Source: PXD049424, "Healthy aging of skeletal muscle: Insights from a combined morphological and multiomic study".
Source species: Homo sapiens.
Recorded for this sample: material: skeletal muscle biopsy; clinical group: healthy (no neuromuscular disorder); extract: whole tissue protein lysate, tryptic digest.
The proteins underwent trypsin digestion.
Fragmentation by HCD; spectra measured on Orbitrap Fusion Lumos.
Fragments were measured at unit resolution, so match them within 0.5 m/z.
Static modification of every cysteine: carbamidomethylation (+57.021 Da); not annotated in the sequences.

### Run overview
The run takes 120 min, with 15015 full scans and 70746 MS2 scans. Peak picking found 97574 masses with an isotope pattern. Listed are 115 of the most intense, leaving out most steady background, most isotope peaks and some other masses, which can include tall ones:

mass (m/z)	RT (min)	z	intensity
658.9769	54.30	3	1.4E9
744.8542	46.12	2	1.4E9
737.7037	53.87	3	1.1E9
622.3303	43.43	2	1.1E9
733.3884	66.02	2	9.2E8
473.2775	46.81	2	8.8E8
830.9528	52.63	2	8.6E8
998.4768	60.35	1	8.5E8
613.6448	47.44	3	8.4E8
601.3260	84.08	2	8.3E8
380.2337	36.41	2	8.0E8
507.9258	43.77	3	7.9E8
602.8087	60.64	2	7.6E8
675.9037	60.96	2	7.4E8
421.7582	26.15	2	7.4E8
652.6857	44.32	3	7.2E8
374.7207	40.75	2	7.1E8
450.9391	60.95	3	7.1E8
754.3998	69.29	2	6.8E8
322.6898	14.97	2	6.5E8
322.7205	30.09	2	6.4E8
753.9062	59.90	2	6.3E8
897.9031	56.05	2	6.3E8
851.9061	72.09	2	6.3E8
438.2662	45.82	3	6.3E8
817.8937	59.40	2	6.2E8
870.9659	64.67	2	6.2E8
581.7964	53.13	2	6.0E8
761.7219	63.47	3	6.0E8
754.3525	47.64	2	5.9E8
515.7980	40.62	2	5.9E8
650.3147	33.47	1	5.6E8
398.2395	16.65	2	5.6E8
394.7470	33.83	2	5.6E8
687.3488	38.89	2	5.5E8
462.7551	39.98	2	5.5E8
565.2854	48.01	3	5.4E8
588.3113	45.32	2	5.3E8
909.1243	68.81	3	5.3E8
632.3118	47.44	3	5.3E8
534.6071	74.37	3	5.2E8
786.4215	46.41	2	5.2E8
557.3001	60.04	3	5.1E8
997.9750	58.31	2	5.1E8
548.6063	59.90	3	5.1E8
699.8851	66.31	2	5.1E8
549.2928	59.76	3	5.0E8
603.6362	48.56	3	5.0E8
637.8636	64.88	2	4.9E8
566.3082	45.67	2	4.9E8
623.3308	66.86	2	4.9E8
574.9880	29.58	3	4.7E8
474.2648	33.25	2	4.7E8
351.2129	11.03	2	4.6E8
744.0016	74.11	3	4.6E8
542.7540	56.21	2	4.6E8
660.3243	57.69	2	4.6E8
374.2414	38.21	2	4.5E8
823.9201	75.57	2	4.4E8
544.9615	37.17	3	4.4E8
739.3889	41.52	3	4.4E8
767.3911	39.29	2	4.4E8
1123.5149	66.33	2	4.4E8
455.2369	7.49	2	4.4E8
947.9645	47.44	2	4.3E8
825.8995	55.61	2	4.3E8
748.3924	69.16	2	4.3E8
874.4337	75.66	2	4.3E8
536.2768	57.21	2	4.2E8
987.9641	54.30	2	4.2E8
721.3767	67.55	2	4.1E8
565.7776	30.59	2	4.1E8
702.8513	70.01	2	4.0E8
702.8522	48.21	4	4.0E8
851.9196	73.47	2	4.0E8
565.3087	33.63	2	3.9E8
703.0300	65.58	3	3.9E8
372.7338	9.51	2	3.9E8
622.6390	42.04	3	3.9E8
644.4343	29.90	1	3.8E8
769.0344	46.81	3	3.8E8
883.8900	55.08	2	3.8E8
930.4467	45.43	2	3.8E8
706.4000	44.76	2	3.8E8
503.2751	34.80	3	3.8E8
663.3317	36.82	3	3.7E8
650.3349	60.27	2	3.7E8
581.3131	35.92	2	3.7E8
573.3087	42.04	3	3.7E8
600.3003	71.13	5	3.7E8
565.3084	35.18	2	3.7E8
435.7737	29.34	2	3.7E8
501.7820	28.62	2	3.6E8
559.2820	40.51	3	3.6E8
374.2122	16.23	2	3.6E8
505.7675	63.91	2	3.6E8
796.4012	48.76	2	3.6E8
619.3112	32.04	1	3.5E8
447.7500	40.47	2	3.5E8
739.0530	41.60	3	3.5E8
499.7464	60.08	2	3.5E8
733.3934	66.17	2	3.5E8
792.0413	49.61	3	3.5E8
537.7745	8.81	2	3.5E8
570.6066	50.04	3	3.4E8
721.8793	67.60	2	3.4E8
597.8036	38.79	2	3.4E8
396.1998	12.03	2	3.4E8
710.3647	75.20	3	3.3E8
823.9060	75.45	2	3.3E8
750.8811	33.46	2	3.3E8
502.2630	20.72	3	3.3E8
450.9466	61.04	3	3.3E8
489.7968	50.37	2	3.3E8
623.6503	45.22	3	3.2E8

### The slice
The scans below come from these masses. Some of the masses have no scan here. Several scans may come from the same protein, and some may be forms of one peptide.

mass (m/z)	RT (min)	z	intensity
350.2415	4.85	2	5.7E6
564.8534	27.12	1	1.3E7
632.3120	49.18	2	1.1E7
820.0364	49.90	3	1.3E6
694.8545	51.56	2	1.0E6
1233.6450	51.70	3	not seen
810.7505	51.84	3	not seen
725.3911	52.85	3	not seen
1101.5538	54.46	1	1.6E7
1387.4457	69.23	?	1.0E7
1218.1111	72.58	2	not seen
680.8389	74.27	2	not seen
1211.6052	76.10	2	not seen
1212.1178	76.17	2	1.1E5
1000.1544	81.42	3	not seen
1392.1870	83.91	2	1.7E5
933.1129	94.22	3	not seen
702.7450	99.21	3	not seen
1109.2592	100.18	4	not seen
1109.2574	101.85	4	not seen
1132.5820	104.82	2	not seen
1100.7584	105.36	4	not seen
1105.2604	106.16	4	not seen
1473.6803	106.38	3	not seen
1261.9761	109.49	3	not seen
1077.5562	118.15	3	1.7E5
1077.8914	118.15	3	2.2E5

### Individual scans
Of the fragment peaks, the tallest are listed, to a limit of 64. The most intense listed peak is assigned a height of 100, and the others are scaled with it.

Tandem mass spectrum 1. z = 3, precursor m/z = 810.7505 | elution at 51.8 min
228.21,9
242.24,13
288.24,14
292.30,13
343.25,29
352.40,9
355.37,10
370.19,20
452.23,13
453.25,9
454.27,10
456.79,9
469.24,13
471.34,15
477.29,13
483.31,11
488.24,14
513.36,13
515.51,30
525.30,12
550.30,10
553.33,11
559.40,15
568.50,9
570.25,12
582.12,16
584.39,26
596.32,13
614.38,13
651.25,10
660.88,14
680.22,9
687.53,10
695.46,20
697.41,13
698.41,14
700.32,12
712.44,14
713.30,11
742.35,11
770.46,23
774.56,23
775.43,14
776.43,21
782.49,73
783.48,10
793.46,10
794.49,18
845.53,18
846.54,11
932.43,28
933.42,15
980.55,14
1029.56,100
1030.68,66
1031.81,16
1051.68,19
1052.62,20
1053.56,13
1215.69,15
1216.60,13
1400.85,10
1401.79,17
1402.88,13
First choice: YVIHTVGPIAYGEPSASQAAELR via the M+1 peak (45%) or YVIHTVGPIAYGEPSASQ(+0.98)AAELR (10%)
Either deamidation, or the instrument picked a heavier isotope.
Protein: ADP-ribose glycohydrolase MACROD1 (MACROD1, Q9BQ69), if the peptide is right
Annotated peaks under the best match: 288.24 y2, 471.34 y4-NH3, 488.24 y4, 513.36 b4, 515.51 y10²⁺, 559.40 y5, 614.38 b5, 687.53 y6, 695.46 b6-H2O, 770.46 b7, 774.56 y7, 775.43 y7 iso1, 845.53 y8, 846.54 y8 iso1, 932.43 y9, 933.42 y9 iso1, 980.55 b9, 1029.56 y10, 1030.68 y10 iso1, 1051.68 b10, 1215.69 y12, 1216.60 y12 iso1, 1400.85 b13

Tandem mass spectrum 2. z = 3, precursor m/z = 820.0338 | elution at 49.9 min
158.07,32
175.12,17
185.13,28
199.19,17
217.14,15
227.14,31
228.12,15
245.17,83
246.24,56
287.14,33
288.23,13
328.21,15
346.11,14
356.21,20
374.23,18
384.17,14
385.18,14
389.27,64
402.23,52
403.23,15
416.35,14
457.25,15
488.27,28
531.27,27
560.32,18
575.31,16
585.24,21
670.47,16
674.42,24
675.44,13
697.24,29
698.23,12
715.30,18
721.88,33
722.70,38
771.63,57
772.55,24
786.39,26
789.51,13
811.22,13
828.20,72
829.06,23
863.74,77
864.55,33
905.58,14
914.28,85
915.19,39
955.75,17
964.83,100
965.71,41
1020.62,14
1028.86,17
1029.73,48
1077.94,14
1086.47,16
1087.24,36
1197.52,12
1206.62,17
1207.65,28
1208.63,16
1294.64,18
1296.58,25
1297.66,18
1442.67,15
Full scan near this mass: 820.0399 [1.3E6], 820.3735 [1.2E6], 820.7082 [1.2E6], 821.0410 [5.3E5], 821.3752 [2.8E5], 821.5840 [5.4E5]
First choice: unassigned

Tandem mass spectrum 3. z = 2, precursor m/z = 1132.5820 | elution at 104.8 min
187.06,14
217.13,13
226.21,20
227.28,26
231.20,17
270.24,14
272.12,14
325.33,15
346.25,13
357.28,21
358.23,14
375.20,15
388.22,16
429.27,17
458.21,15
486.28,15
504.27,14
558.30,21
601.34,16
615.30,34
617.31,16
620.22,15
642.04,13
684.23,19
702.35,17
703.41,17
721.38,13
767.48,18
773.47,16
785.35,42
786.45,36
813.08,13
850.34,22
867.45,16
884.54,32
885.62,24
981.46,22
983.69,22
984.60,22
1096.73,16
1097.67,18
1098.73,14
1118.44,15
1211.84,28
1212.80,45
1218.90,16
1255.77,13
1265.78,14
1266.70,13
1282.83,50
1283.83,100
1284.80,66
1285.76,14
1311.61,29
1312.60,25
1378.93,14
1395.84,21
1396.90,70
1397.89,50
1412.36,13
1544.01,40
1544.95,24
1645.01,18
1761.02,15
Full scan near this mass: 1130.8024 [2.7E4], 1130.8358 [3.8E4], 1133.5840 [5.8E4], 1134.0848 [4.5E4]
First choice: unknown

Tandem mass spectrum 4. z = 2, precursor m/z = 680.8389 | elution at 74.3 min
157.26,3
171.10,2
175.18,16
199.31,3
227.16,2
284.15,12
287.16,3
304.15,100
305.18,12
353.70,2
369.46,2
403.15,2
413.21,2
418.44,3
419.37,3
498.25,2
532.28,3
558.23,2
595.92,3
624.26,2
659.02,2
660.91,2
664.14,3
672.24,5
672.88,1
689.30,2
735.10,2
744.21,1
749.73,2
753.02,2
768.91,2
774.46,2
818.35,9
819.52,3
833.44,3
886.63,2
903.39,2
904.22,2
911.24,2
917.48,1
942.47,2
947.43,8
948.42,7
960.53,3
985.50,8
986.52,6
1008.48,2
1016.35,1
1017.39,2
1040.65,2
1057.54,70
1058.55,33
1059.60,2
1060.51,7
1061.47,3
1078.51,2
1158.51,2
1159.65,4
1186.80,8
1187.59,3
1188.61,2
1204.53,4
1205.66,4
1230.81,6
First choice: no peptide assigned

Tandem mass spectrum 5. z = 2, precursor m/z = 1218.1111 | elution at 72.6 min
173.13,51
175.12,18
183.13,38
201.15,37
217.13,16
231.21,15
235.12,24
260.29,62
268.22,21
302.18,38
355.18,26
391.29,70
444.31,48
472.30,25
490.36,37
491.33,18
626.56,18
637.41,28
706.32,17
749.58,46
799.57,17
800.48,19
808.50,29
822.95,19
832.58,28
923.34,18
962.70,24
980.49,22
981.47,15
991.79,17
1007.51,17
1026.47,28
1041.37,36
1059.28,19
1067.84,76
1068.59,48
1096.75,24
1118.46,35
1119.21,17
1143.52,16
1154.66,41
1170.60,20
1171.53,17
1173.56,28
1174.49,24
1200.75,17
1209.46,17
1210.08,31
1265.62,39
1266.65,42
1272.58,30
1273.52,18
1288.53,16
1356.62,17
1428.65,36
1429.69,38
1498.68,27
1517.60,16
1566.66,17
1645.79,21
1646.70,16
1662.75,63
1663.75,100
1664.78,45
First choice: SITPLGGFPHYGEVNNDFVMLK (99%)
Protein: Ribosomal protein uL3-like (RPL3L, Q92901)
Annotated peaks: 173.13 a2, 183.13 b2-H2O, 201.15 b2, 260.29 y2, 302.18 b3, 391.29 y3, 472.30 y4-H2O, 490.36 y4, 626.56 b7, 637.41 y5, 822.95 y14-H2O²⁺, 962.70 y17²⁺, 980.49 y8, 981.47 y8 iso1, 1007.51 b10, 1067.84 y19²⁺, 1118.46 y20²⁺, 1170.60 b11, 1171.53 b11 iso1, 1210.08 prec-NH3²⁺, 1265.62 y11, 1356.62 b13, 1428.65 y12, 1429.69 y12 iso1, 1645.79 y14-NH3, 1646.70 y14-NH3 iso1, 1662.75 y14

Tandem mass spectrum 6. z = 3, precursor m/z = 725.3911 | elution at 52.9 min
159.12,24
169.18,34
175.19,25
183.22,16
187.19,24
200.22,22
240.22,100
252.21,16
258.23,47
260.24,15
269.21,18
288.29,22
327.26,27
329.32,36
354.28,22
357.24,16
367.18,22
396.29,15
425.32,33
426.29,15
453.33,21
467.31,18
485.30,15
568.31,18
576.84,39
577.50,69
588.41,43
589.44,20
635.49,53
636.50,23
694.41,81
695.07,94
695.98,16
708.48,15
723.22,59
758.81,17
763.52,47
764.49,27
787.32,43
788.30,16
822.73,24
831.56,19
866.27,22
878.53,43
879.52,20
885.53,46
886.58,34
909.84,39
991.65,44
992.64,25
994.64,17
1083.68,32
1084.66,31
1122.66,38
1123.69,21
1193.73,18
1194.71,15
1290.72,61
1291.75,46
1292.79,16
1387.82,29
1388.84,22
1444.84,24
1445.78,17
First choice: VSAVSSAGAGPPAMLDQPIHIR (90%)
Protein: Myosin-binding protein H (MYBPH, Q13203)
Annotated peaks: 159.12 a2, 169.18 b2-H2O, 175.19 y1, 187.19 b2, 240.22 b3-H2O, 258.23 b3, 288.29 y2, 329.32 a4, 357.24 b4, 425.32 y3, 635.49 y5, 636.50 y5 iso1, 694.41 y12²⁺, 723.22 y13²⁺, 758.81 y14²⁺, 763.52 y6, 764.49 y6 iso1, 787.32 y15²⁺ or b10, 822.73 y16²⁺, 866.27 y17²⁺, 878.53 y7, 879.52 y7 iso1, 909.84 y18²⁺, 991.65 y8, 992.64 y8 iso1, 994.64 y20²⁺, 1122.66 y9, 1123.69 y9 iso1, 1193.73 y10, 1194.71 y10 iso1, 1290.72 y11, 1291.75 y11 iso1, 1387.82 y12, 1388.84 y12 iso1, 1444.84 y13, 1445.78 y13 iso1

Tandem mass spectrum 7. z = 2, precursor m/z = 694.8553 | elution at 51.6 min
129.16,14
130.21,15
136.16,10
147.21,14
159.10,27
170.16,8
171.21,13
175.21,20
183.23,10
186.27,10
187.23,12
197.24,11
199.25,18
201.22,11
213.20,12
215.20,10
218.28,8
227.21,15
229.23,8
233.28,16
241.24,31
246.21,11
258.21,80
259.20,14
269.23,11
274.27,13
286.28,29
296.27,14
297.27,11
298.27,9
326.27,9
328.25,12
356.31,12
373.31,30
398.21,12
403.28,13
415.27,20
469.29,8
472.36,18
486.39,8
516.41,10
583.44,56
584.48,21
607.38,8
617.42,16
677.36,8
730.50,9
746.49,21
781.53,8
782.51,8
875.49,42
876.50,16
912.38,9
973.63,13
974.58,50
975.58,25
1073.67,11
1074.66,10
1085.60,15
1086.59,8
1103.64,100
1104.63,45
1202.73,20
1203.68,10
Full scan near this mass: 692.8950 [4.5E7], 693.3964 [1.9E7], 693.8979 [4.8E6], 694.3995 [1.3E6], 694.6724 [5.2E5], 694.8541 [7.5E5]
First choice: WVEVEETIEVR (99%)
Protein: Isoform 3 of Obscurin (OBSCN, Q5VST9-3)
Annotated peaks: 175.21 y1, 258.21 a2, 274.27 y2, 286.28 b2, 403.28 y3, 415.27 b3, 486.39 a4, 516.41 y4, 617.42 y5, 746.49 y6, 875.49 y7, 876.50 y7 iso1, 974.58 y8, 975.58 y8 iso1, 1085.60 y9-H2O, 1103.64 y9, 1104.63 y9 iso1, 1202.73 y10, 1203.68 y10 iso1

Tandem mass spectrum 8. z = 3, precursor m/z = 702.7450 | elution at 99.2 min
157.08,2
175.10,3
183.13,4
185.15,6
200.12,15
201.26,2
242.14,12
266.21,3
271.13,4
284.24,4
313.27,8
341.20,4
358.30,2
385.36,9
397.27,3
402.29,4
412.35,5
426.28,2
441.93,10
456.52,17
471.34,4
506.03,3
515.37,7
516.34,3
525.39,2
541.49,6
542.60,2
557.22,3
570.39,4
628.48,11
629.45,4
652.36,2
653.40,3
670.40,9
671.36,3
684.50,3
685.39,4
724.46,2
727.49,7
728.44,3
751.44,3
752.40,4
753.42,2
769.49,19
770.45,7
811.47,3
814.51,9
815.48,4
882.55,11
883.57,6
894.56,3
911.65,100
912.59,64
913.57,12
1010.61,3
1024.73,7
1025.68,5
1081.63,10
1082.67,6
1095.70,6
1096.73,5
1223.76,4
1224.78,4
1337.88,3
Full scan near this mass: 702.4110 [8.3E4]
First choice: AQASAQLVIQ(+0.98)ALPSVLINIR (35%) or AQASAQLVIQALPSVLINIR via the M+1 peak (20%)
Either deamidation, or the instrument picked a heavier isotope.
Protein: Basement membrane-specific heparan sulfate proteoglycan core protein (HSPG2, P98160), if the peptide is right
Annotated peaks under the best match: 175.10 y1, 183.13 b2-NH3, 200.12 b2, 341.20 b4-NH3, 358.30 b4, 385.36 b8²⁺ or y3-NH3, 402.29 y3, 441.93 b9²⁺, 456.52 y8²⁺, 515.37 y4, 516.34 y4 iso1, 557.22 b6, 628.48 y5, 629.45 y5 iso1, 652.36 b7-H2O, 653.40 b7-NH3, 670.40 b7, 671.36 b7 iso1, 727.49 y6, 728.44 y6 iso1, 751.44 b8-H2O, 752.40 b8-NH3, 753.42 b8-NH3 iso1, 769.49 b8, 770.45 b8 iso1, 814.51 y7, 815.48 y7 iso1, 882.55 b9, 883.57 b9 iso1, 894.56 y8-NH3, 911.65 y8, 912.59 y8 iso1, 1024.73 y9, 1025.68 y9 iso1, 1095.70 y10, 1096.73 y10 iso1, 1224.78 y11, 1337.88 y12

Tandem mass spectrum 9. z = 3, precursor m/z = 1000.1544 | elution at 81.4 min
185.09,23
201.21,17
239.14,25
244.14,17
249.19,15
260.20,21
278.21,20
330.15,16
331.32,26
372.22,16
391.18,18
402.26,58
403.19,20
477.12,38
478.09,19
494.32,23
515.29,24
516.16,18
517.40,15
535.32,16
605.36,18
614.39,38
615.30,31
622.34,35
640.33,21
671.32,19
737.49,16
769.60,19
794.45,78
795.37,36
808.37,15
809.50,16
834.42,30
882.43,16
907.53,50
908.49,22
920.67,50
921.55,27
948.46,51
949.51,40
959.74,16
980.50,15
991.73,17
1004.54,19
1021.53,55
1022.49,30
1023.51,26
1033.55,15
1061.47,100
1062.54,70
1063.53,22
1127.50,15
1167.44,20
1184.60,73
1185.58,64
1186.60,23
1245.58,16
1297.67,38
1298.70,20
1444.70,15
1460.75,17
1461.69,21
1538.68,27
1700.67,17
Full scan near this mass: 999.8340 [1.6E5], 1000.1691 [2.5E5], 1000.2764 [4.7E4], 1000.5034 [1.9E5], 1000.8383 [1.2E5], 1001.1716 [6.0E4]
First choice: THYIVGYN(+0.98)LPSYEYLYNLGDQYALK (45%) or THYIVGYNLPSYEYLYN(+0.98)LGDQYALK (20%) or THYIVGYNLPSYEYLYNLGDQYALK via the M+1 peak (15%)
Protein: Dolichyl-diphosphooligosaccharide--protein glycosyltransferase subunit 1 (RPN1, P04843)
Annotated peaks under the best match: 239.14 b2, 260.20 y2, 331.32 y3, 402.26 b3, 403.19 b3 iso1, 494.32 y4, 515.29 b4, 605.36 y5-NH3, 614.39 b5, 622.34 y5, 671.32 b6, 737.49 y6, 794.45 y7, 795.37 y7 iso1, 834.42 b7, 907.53 y8, 908.49 y8 iso1, 920.67 y15²⁺, 980.50 b16-H2O²⁺, 1004.54 y9-NH3, 1021.53 y9, 1022.49 y9 iso1, 1184.60 y10, 1185.58 y10 iso1, 1297.67 y11, 1298.70 y11 iso1, 1460.75 y12, 1538.68 b13

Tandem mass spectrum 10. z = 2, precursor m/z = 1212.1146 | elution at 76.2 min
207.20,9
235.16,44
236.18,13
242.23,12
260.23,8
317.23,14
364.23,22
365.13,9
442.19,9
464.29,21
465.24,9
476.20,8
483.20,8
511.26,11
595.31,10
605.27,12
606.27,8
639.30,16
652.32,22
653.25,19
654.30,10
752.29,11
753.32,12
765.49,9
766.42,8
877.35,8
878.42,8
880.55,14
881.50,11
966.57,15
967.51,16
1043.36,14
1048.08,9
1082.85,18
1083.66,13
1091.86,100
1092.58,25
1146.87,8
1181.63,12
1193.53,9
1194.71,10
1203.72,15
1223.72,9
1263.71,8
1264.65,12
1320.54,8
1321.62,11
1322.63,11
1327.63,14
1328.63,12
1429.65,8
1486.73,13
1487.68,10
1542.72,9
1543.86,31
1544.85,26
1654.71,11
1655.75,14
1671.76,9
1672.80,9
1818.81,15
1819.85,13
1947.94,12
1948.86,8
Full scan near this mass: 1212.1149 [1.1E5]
First choice: LQPHEFQGGTFTISN(+0.98)LGMFGIK (80%)
Protein: Dihydrolipoyllysine-residue acetyltransferase component of pyruvate dehydrogenase complex, mitochondrial (DLAT, P10515), if the peptide is right
Annotated peaks: 242.23 b2 or y2-H2O, 260.23 y2, 317.23 y3, 464.29 y4, 465.24 y4 iso1, 476.20 b4, 595.31 y5, 605.27 b5, 652.32 y6, 752.29 b6, 765.49 y7, 880.55 y8 or b7, 966.57 a9, 967.51 y9, 1043.36 y19²⁺, 1091.86 y20²⁺, 1181.63 y11, 1429.65 y13, 1486.73 y14, 1487.68 y14 iso1, 1543.86 y15, 1544.85 y15 iso1, 1671.76 y16, 1672.80 y16 iso1, 1818.81 y17, 1819.85 y17 iso1, 1947.94 y18, 1948.86 y18 iso1

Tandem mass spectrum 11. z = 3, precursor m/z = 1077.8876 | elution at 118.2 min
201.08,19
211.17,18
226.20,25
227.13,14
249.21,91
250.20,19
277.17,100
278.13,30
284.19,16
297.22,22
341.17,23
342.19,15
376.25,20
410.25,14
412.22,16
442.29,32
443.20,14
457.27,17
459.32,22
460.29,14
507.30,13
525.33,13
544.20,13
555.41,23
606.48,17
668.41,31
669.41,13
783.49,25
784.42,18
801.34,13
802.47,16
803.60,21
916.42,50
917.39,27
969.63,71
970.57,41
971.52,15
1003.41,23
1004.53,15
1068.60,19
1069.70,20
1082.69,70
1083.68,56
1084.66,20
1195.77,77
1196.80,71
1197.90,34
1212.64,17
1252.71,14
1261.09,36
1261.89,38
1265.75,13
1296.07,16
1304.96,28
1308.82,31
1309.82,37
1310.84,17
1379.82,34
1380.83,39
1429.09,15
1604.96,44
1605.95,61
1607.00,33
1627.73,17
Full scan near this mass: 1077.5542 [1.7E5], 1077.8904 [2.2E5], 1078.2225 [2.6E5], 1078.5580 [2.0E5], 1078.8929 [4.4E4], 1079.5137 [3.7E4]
First choice: YLVTFSPLMDTQDDPQ(+0.98)AIIIWDILTGHK (40%) or YLVTFSPLMDTQDDPQAIIIWDILTGHK via the M+1 peak (30%) or YLVTFSPLMDTQ(+0.98)DDPQAIIIWDILTGHK (20%)
Protein: Eukaryotic translation initiation factor 3 subunit B (EIF3B, P55884)
Annotated peaks under the best match: 249.21 a2, 277.17 b2, 284.19 y2, 341.17 y3, 376.25 b3, 442.29 y4, 459.32 b4-H2O, 555.41 y5, 668.41 y6, 669.41 y6 iso1, 783.49 y7, 803.60 y14²⁺, 969.63 y8, 970.57 y8 iso1, 1082.69 y9, 1083.68 y9 iso1, 1195.77 y10, 1196.80 y10 iso1, 1212.64 y21²⁺, 1261.09 y22²⁺, 1304.96 y23²⁺, 1308.82 y11, 1379.82 y12, 1429.09 y25²⁺, 1605.95 y14, 1607.00 y14 iso1

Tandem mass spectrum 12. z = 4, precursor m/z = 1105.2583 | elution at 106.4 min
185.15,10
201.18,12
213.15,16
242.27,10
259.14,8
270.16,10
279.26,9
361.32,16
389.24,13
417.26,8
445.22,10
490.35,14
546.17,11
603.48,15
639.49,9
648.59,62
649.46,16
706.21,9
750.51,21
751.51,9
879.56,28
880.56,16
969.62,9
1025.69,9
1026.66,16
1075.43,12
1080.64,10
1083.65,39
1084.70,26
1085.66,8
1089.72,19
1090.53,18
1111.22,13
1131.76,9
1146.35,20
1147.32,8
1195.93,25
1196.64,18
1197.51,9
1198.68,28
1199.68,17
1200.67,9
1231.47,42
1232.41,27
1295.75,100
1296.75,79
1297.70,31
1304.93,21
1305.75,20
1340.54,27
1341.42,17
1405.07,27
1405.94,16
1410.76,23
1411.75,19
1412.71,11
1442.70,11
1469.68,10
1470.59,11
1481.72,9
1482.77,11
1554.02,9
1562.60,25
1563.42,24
First choice: LKPESMYETWEDDMDGIHIVAFAEEADPDGFEFLETLK (99%)
Protein: Calsequestrin-1 (CASQ1, P31415)
Annotated peaks: 242.27 b2, 361.32 y3, 490.35 y4, 603.48 y5, 648.59 y11²⁺, 706.21 y12²⁺, 750.51 y6, 751.51 y6 iso1, 879.56 y7, 880.56 y7 iso1, 1026.66 y8, 1083.65 y9, 1084.70 y9 iso1, 1089.72 b18²⁺, 1131.76 b30³⁺, 1146.35 b19²⁺, 1195.93 b20²⁺, 1198.68 y10, 1199.68 y10 iso1, 1231.47 b21²⁺, 1295.75 y11, 1296.75 y11 iso1, 1304.93 b22²⁺, 1340.54 b23²⁺, 1405.07 b24²⁺, 1410.76 y12, 1411.75 y12 iso1, 1481.72 y13 or a12, 1562.60 b27²⁺

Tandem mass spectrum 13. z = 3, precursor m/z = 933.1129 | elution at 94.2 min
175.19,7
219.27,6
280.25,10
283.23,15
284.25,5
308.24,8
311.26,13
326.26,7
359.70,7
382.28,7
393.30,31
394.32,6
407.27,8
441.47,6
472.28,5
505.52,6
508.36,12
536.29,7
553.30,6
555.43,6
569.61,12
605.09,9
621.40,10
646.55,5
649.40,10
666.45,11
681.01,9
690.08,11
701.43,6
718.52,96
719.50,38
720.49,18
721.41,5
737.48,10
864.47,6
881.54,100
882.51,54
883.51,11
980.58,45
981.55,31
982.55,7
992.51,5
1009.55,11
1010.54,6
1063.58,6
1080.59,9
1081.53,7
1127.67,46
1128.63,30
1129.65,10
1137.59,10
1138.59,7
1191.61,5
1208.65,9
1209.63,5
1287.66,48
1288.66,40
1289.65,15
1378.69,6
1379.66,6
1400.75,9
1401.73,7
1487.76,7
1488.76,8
First choice: YFAGN(+0.98)LASGGAAGATSLCFVYPLDFAR (50%) or YFAGNLASGGAAGATSLCFVYPLDFAR via the M+1 peak (20%)
Protein: ADP/ATP translocase 1 (SLC25A4, P12235) (or a close relative), if the peptide is right
Annotated peaks under the best match: 175.19 y1, 283.23 a2, 311.26 b2, 359.70 y6²⁺, 382.28 b3, 393.30 y3, 394.32 y3 iso1, 441.47 y7²⁺, 508.36 y4, 536.29 b5-H2O, 569.61 b13²⁺, 621.40 y5, 649.40 b6-H2O, 718.52 y6, 719.50 y6 iso1, 881.54 y7, 980.58 y8, 981.55 y8 iso1, 992.51 b11-H2O, 1010.54 b11, 1063.58 b12-H2O, 1127.67 y9, 1128.63 y9 iso1, 1191.61 b14-H2O, 1208.65 y24²⁺, 1209.63 b14, 1287.66 y10, 1288.66 y10 iso1, 1400.75 y11, 1401.73 y11 iso1, 1487.76 y12, 1488.76 y12 iso1

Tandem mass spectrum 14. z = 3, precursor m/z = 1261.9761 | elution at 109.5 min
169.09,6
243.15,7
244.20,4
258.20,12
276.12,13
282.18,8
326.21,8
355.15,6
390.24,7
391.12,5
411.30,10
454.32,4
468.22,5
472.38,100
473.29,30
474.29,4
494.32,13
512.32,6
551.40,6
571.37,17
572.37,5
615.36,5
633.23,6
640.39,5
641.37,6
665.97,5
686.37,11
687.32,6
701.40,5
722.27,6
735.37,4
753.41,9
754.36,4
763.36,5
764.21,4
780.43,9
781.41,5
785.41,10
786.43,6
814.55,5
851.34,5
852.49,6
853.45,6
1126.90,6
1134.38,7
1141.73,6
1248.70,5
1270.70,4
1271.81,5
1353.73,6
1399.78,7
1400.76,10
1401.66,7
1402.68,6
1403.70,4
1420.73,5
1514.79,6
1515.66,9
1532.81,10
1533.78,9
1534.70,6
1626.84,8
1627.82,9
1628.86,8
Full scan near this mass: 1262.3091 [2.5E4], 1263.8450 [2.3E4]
First choice: NQFQDFPEQLTALPALETINLEENEIVDVPVEK via the M+1 peak (70%) or NQFQDFPEQLTALPALETIN(+0.98)LEENEIVDVPVEK (10%)
Protein: Leucine-rich repeat-containing protein 20 (LRRC20, Q8TCA0), if the peptide is right
Annotated peaks under the best match: 243.15 b2, 258.20 y2-H2O, 276.12 y2, 390.24 b3, 454.32 y4-H2O, 472.38 y4, 473.29 y4 iso1, 571.37 y5, 572.37 y5 iso1, 615.36 b5-H2O, 633.23 b5, 686.37 y6, 687.32 y6 iso1, 763.36 b6-NH3, 780.43 b6, 781.41 b6 iso1, 785.41 y7, 786.43 y7 iso1, 1134.38 b9, 1141.73 y10, 1270.70 y11, 1399.78 y12, 1514.79 b13-H2O, 1515.66 b13-NH3, 1532.81 b13, 1533.78 b13 iso1, 1626.84 y14, 1627.82 y14 iso1

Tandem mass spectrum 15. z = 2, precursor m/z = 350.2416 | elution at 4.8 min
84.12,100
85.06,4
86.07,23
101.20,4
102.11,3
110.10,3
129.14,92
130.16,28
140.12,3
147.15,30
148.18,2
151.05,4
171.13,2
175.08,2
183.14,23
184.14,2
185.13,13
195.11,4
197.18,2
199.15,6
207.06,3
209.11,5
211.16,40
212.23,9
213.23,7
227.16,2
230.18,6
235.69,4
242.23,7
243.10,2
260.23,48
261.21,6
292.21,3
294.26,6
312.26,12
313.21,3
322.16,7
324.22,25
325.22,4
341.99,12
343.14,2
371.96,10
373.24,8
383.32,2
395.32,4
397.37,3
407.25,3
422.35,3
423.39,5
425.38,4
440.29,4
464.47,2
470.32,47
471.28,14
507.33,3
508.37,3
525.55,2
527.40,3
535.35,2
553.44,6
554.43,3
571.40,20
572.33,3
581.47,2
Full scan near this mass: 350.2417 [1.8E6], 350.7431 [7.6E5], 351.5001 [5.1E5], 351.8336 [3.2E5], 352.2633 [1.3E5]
First choice: unassigned

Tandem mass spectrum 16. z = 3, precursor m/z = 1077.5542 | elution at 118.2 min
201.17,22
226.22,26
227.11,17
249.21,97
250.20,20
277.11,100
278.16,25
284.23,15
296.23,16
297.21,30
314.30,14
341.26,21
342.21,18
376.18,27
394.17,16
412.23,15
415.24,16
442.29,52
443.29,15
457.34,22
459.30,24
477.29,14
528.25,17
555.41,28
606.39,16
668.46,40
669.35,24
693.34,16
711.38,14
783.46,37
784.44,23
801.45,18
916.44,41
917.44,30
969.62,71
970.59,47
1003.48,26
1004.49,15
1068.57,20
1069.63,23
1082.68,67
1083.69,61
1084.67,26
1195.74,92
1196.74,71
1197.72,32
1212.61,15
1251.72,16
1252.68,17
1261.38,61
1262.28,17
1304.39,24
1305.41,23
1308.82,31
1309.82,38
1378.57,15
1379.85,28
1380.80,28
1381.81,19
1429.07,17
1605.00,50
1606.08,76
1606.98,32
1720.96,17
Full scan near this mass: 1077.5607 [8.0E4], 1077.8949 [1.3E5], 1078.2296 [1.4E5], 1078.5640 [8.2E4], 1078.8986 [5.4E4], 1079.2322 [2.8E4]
First choice: YLVTFSPLMDTQDDPQAIIIWDILTGHK (99%)
Protein: Eukaryotic translation initiation factor 3 subunit B (EIF3B, P55884)
Annotated peaks: 249.21 a2, 277.11 b2, 284.23 y2, 341.26 y3, 376.18 b3, 442.29 y4, 443.29 y4 iso1, 459.30 b4-H2O, 477.29 b4, 555.41 y5, 606.39 b5-H2O, 668.46 y6, 693.34 b6-H2O, 711.38 b6, 783.46 y7, 784.44 y7 iso1, 969.62 y8, 970.59 y8 iso1, 1082.68 y9, 1195.74 y10, 1196.74 y10 iso1, 1212.61 y21²⁺, 1304.39 y23²⁺, 1308.82 y11, 1379.85 y12, 1380.80 y12 iso1, 1605.00 y14

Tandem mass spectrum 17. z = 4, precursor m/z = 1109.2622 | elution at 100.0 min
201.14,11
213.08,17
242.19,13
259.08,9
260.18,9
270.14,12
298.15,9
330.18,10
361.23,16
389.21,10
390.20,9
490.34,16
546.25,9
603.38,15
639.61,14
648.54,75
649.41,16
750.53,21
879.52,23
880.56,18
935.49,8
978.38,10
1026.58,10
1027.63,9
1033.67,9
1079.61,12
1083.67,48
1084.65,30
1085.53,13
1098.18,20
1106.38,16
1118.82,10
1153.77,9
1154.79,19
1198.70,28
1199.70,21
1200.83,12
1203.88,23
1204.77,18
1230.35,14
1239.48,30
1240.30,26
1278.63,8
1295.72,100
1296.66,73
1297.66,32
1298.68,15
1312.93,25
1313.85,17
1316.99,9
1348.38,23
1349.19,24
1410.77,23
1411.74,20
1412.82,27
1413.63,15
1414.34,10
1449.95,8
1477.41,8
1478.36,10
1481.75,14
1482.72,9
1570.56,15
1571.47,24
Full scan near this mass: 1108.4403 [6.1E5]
Relative to scan 12, this peptide measures about 16.02 Da heavier. The peaks in common include that scan's y6, y7, y8, y9, y10, y11, y11²⁺ and y12. Shifted by that mass, divided by the ion's charge: that scan's b20²⁺ to 1203.88, b21²⁺ to 1239.48, b22²⁺ to 1312.93, b23²⁺ to 1348.38, b24²⁺ to 1412.82.
First choice: LKPESMYETWEDDM(+15.99)DGIHIVAFAEEADPDGFEFLETLK (85%)
Protein: Calsequestrin-1 (CASQ1, P31415)
Annotated peaks: 242.19 b2 or y2-H2O, 361.23 y3, 490.34 y4, 603.38 y5, 648.54 y11²⁺, 750.53 y6, 879.52 y7, 1026.58 y8, 1079.61 b9, 1083.67 y9, 1084.65 y9 iso1, 1198.70 y10, 1199.70 y10 iso1, 1203.88 b20²⁺, 1230.35 b21-H2O²⁺, 1239.48 b21²⁺, 1295.72 y11, 1296.66 y11 iso1, 1312.93 b22²⁺, 1348.38 b23²⁺, 1410.77 y12, 1411.74 y12 iso1, 1412.82 b24²⁺, 1477.41 b25²⁺, 1481.75 y13, 1482.72 y13 iso1, 1570.56 b27²⁺

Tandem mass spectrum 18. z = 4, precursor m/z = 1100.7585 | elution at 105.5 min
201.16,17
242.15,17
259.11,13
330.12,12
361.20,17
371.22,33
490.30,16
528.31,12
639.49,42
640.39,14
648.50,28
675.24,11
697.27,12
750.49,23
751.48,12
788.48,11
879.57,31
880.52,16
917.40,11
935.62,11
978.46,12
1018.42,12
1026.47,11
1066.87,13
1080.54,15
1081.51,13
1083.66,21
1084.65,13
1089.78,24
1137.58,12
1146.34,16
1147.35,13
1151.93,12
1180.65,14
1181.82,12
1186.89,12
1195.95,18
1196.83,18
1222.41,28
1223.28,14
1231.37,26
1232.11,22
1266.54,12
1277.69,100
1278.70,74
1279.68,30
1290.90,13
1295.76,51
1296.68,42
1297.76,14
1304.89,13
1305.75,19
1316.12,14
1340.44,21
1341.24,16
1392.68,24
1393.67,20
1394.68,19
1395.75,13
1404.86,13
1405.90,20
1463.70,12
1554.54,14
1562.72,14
Compared with scan 12, this peptide measures about 18.00 Da lighter. The peaks in common include scan 12's b23²⁺, b24²⁺, y3, y4, y6, y7, y8 and y9. Moved by the same mass, divided by the ion's charge: scan 12's y10 to 1180.65, y11 to 1277.69, y11²⁺ to 639.49, y12 to 1392.68.
First choice: LKPESMYETWEDDMDGIHIVAFAEEADPD(-18.01)GFEFLETLK (55%) or LKPESMYETWEDDMDGIHIVAFAEEAD(-18.01)PDGFEFLETLK (25%)
The fragments leave the site open.
Protein: Calsequestrin-1 (CASQ1, P31415), if the peptide is right
Annotated peaks under the best match: 242.15 b2 or y2-H2O, 361.20 y3, 490.30 y4, 639.49 y11²⁺, 750.49 y6, 751.48 y6 iso1, 879.57 y7, 880.52 y7 iso1, 978.46 b8, 1026.47 y8, 1083.66 y9, 1084.65 y9 iso1, 1089.78 b18²⁺, 1146.34 b19²⁺, 1180.65 y10, 1181.82 y10 iso1, 1231.37 b21²⁺, 1277.69 y11, 1278.70 y11 iso1, 1295.76 b22-H2O²⁺, 1304.89 b22²⁺, 1340.44 b23²⁺, 1392.68 y12, 1393.67 y12 iso1, 1404.86 b24²⁺, 1463.70 y13

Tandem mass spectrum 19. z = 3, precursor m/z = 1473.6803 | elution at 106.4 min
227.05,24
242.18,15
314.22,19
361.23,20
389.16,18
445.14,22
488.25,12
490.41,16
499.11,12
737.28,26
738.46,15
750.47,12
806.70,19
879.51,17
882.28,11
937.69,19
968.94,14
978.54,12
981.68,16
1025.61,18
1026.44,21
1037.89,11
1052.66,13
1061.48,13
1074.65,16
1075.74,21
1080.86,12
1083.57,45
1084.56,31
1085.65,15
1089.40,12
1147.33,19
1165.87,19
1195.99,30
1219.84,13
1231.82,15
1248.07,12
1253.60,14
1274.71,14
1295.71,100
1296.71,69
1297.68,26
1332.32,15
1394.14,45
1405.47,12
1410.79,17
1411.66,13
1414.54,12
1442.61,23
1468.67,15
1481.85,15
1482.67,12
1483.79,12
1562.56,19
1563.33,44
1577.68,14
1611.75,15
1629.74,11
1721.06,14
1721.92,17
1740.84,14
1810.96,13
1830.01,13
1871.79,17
First choice: LKPESMYETWEDDMDGIHIVAFAEEADPDGFEFLETLK via the M+1 peak (90%)
Protein: Calsequestrin-1 (CASQ1, P31415)
Annotated peaks: 242.18 b2, 361.23 y3, 490.41 y4, 750.47 y6, 879.51 y7, 978.54 b8, 1026.44 y8, 1061.48 b9-H2O, 1083.57 y9, 1084.56 y9 iso1, 1089.40 b18²⁺, 1195.99 b20²⁺, 1274.71 y23²⁺, 1295.71 y11, 1296.71 y11 iso1, 1332.32 y24²⁺, 1410.79 y12, 1411.66 y12 iso1, 1481.85 y13, 1482.67 y13 iso1, 1562.56 b27²⁺, 1577.68 y28²⁺, 1721.06 y30²⁺, 1810.96 y16

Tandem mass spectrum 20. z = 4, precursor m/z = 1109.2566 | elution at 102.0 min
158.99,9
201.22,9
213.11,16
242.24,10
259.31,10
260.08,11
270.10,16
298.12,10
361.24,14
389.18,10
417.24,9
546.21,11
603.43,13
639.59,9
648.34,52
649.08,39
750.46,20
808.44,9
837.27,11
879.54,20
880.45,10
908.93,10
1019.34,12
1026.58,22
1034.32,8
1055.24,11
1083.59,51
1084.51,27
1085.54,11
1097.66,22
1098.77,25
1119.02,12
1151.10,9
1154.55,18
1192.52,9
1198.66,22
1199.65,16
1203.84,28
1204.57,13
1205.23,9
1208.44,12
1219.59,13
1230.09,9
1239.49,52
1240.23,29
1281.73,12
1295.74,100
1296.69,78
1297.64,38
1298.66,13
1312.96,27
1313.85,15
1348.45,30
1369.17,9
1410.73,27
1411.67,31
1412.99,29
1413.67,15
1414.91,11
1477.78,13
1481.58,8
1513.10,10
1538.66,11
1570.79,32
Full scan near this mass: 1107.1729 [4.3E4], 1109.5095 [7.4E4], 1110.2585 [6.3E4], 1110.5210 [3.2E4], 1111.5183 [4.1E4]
Same precursor as scan 17, but 2 min later. A modification may sit on another residue here, which would move the fragments between the two sites. Shared peaks include scan 17's y6, y7, y8, y9, y10, y11, y11²⁺ and y12.
First choice: LKPESM(+15.99)YETWEDDMDGIHIVAFAEEADPDGFEFLETLK (75%) or LKPESMYETWEDDM(+15.99)DGIHIVAFAEEADPDGFEFLETLK (20%)
The fragments leave the site open.
Protein: Calsequestrin-1 (CASQ1, P31415)
Annotated peaks under the best match: 158.99 imm W, 242.24 b2, 361.24 y3, 603.43 y5, 648.34 y11²⁺, 750.46 y6, 879.54 y7, 880.45 y7 iso1, 1026.58 y8, 1083.59 y9, 1084.51 y9 iso1, 1097.66 b18²⁺, 1198.66 y10, 1199.65 y10 iso1, 1203.84 b20²⁺, 1230.09 b21-H2O²⁺, 1239.49 b21²⁺, 1281.73 b10, 1295.74 y11, 1296.69 y11 iso1, 1312.96 b22²⁺, 1348.45 b23²⁺, 1410.73 y12, 1412.99 b24²⁺, 1513.10 y27²⁺ or b26²⁺

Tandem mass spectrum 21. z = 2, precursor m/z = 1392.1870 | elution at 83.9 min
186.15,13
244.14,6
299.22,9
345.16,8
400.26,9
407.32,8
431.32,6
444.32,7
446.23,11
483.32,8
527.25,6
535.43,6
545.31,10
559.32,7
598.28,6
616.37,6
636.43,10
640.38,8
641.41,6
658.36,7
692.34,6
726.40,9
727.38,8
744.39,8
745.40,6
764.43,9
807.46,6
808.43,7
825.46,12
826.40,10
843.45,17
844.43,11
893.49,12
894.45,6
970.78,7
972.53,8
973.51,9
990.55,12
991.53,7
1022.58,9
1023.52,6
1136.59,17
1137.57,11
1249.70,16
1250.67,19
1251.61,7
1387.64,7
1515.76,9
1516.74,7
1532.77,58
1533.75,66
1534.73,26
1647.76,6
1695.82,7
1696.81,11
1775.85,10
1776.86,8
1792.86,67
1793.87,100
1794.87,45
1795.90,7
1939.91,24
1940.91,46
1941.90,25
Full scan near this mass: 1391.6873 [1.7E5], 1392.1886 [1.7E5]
First choice: none found

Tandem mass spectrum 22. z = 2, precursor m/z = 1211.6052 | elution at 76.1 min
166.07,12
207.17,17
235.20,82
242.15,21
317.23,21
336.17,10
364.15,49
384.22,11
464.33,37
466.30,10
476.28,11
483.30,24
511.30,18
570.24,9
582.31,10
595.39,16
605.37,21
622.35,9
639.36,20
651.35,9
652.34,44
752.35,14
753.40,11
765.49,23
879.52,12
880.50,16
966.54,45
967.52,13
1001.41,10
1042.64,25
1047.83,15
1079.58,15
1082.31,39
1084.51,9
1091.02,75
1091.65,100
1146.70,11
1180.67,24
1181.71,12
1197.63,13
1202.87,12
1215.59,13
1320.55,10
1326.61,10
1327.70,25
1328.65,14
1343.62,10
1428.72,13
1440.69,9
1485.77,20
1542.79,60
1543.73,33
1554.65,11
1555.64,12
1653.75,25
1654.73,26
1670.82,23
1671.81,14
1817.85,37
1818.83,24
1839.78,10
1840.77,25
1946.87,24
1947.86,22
First choice: LQPHEFQGGTFTISNLGMFGIK (90%)
Protein: Dihydrolipoyllysine-residue acetyltransferase component of pyruvate dehydrogenase complex, mitochondrial (DLAT, P10515)
Annotated peaks: 242.15 b2, 317.23 y3, 464.33 y4, 476.28 b4, 595.39 y5, 605.37 b5, 652.34 y6, 752.35 b6, 765.49 y7, 879.52 y8, 880.50 b7, 966.54 y9, 967.52 y9 iso1, 1042.64 y19²⁺, 1079.58 y10, 1082.31 b20²⁺ or y20-H2O²⁺, 1091.02 y20²⁺, 1180.67 y11, 1181.71 y11 iso1, 1202.87 prec-H2O²⁺, 1326.61 b12-NH3, 1327.70 y12, 1328.65 y12 iso1, 1343.62 b12, 1428.72 y13, 1485.77 y14, 1542.79 y15, 1653.75 y16-NH3, 1654.73 y16-NH3 iso1, 1670.82 y16, 1671.81 y16 iso1, 1817.85 y17, 1818.83 y17 iso1, 1946.87 y18, 1947.86 y18 iso1

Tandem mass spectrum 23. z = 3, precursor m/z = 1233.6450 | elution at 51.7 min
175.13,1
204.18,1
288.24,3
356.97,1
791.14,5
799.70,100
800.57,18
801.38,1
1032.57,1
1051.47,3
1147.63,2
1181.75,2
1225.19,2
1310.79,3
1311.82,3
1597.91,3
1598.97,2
First choice: unidentified

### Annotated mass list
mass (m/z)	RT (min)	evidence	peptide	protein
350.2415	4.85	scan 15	unknown	-
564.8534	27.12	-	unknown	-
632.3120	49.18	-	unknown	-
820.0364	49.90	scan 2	unknown	-
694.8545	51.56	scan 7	WVEVEETIEVR	OBSCN
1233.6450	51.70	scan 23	unknown	-
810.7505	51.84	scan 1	YVIHTVGPIAYGEPSASQAAELR via the M+1 peak (only a guess)	MACROD1, if the peptide is right
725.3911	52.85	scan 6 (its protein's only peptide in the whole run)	VSAVSSAGAGPPAMLDQPIHIR	MYBPH (rests on one peptide)
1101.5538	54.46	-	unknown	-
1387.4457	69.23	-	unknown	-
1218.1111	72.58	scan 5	SITPLGGFPHYGEVNNDFVMLK	RPL3L
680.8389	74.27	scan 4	unknown	-
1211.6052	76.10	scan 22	LQPHEFQGGTFTISNLGMFGIK	DLAT
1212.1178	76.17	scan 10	LQPHEFQGGTFTISN(+0.98)LGMFGIK (uncertain)	DLAT, if the peptide is right
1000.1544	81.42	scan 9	THYIVGYN(+0.98)LPSYEYLYNLGDQYALK (modification uncertain)	RPN1
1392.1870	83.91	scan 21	unknown	-
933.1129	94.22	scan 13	YFAGN(+0.98)LASGGAAGATSLCFVYPLDFAR (uncertain)	SLC25A4 (or a close relative), if the peptide is right
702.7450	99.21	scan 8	AQASAQLVIQ(+0.98)ALPSVLINIR (only a guess)	HSPG2, if the peptide is right
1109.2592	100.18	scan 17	LKPESMYETWEDDM(+15.99)DGIHIVAFAEEADPDGFEFLETLK	CASQ1
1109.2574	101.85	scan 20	LKPESM(+15.99)YETWEDDMDGIHIVAFAEEADPDGFEFLETLK (site uncertain)	CASQ1
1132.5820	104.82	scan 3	unknown	-
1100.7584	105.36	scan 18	LKPESMYETWEDDMDGIHIVAFAEEADPD(-18.01)GFEFLETLK (uncertain)	CASQ1, if the peptide is right
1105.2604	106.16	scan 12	LKPESMYETWEDDMDGIHIVAFAEEADPDGFEFLETLK	CASQ1
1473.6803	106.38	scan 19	LKPESMYETWEDDMDGIHIVAFAEEADPDGFEFLETLK via the M+1 peak	CASQ1
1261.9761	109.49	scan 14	NQFQDFPEQLTALPALETINLEENEIVDVPVEK via the M+1 peak (uncertain)	LRRC20, if the peptide is right
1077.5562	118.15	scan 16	YLVTFSPLMDTQDDPQAIIIWDILTGHK	EIF3B
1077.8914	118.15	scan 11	YLVTFSPLMDTQDDPQ(+0.98)AIIIWDILTGHK (modification uncertain)	EIF3B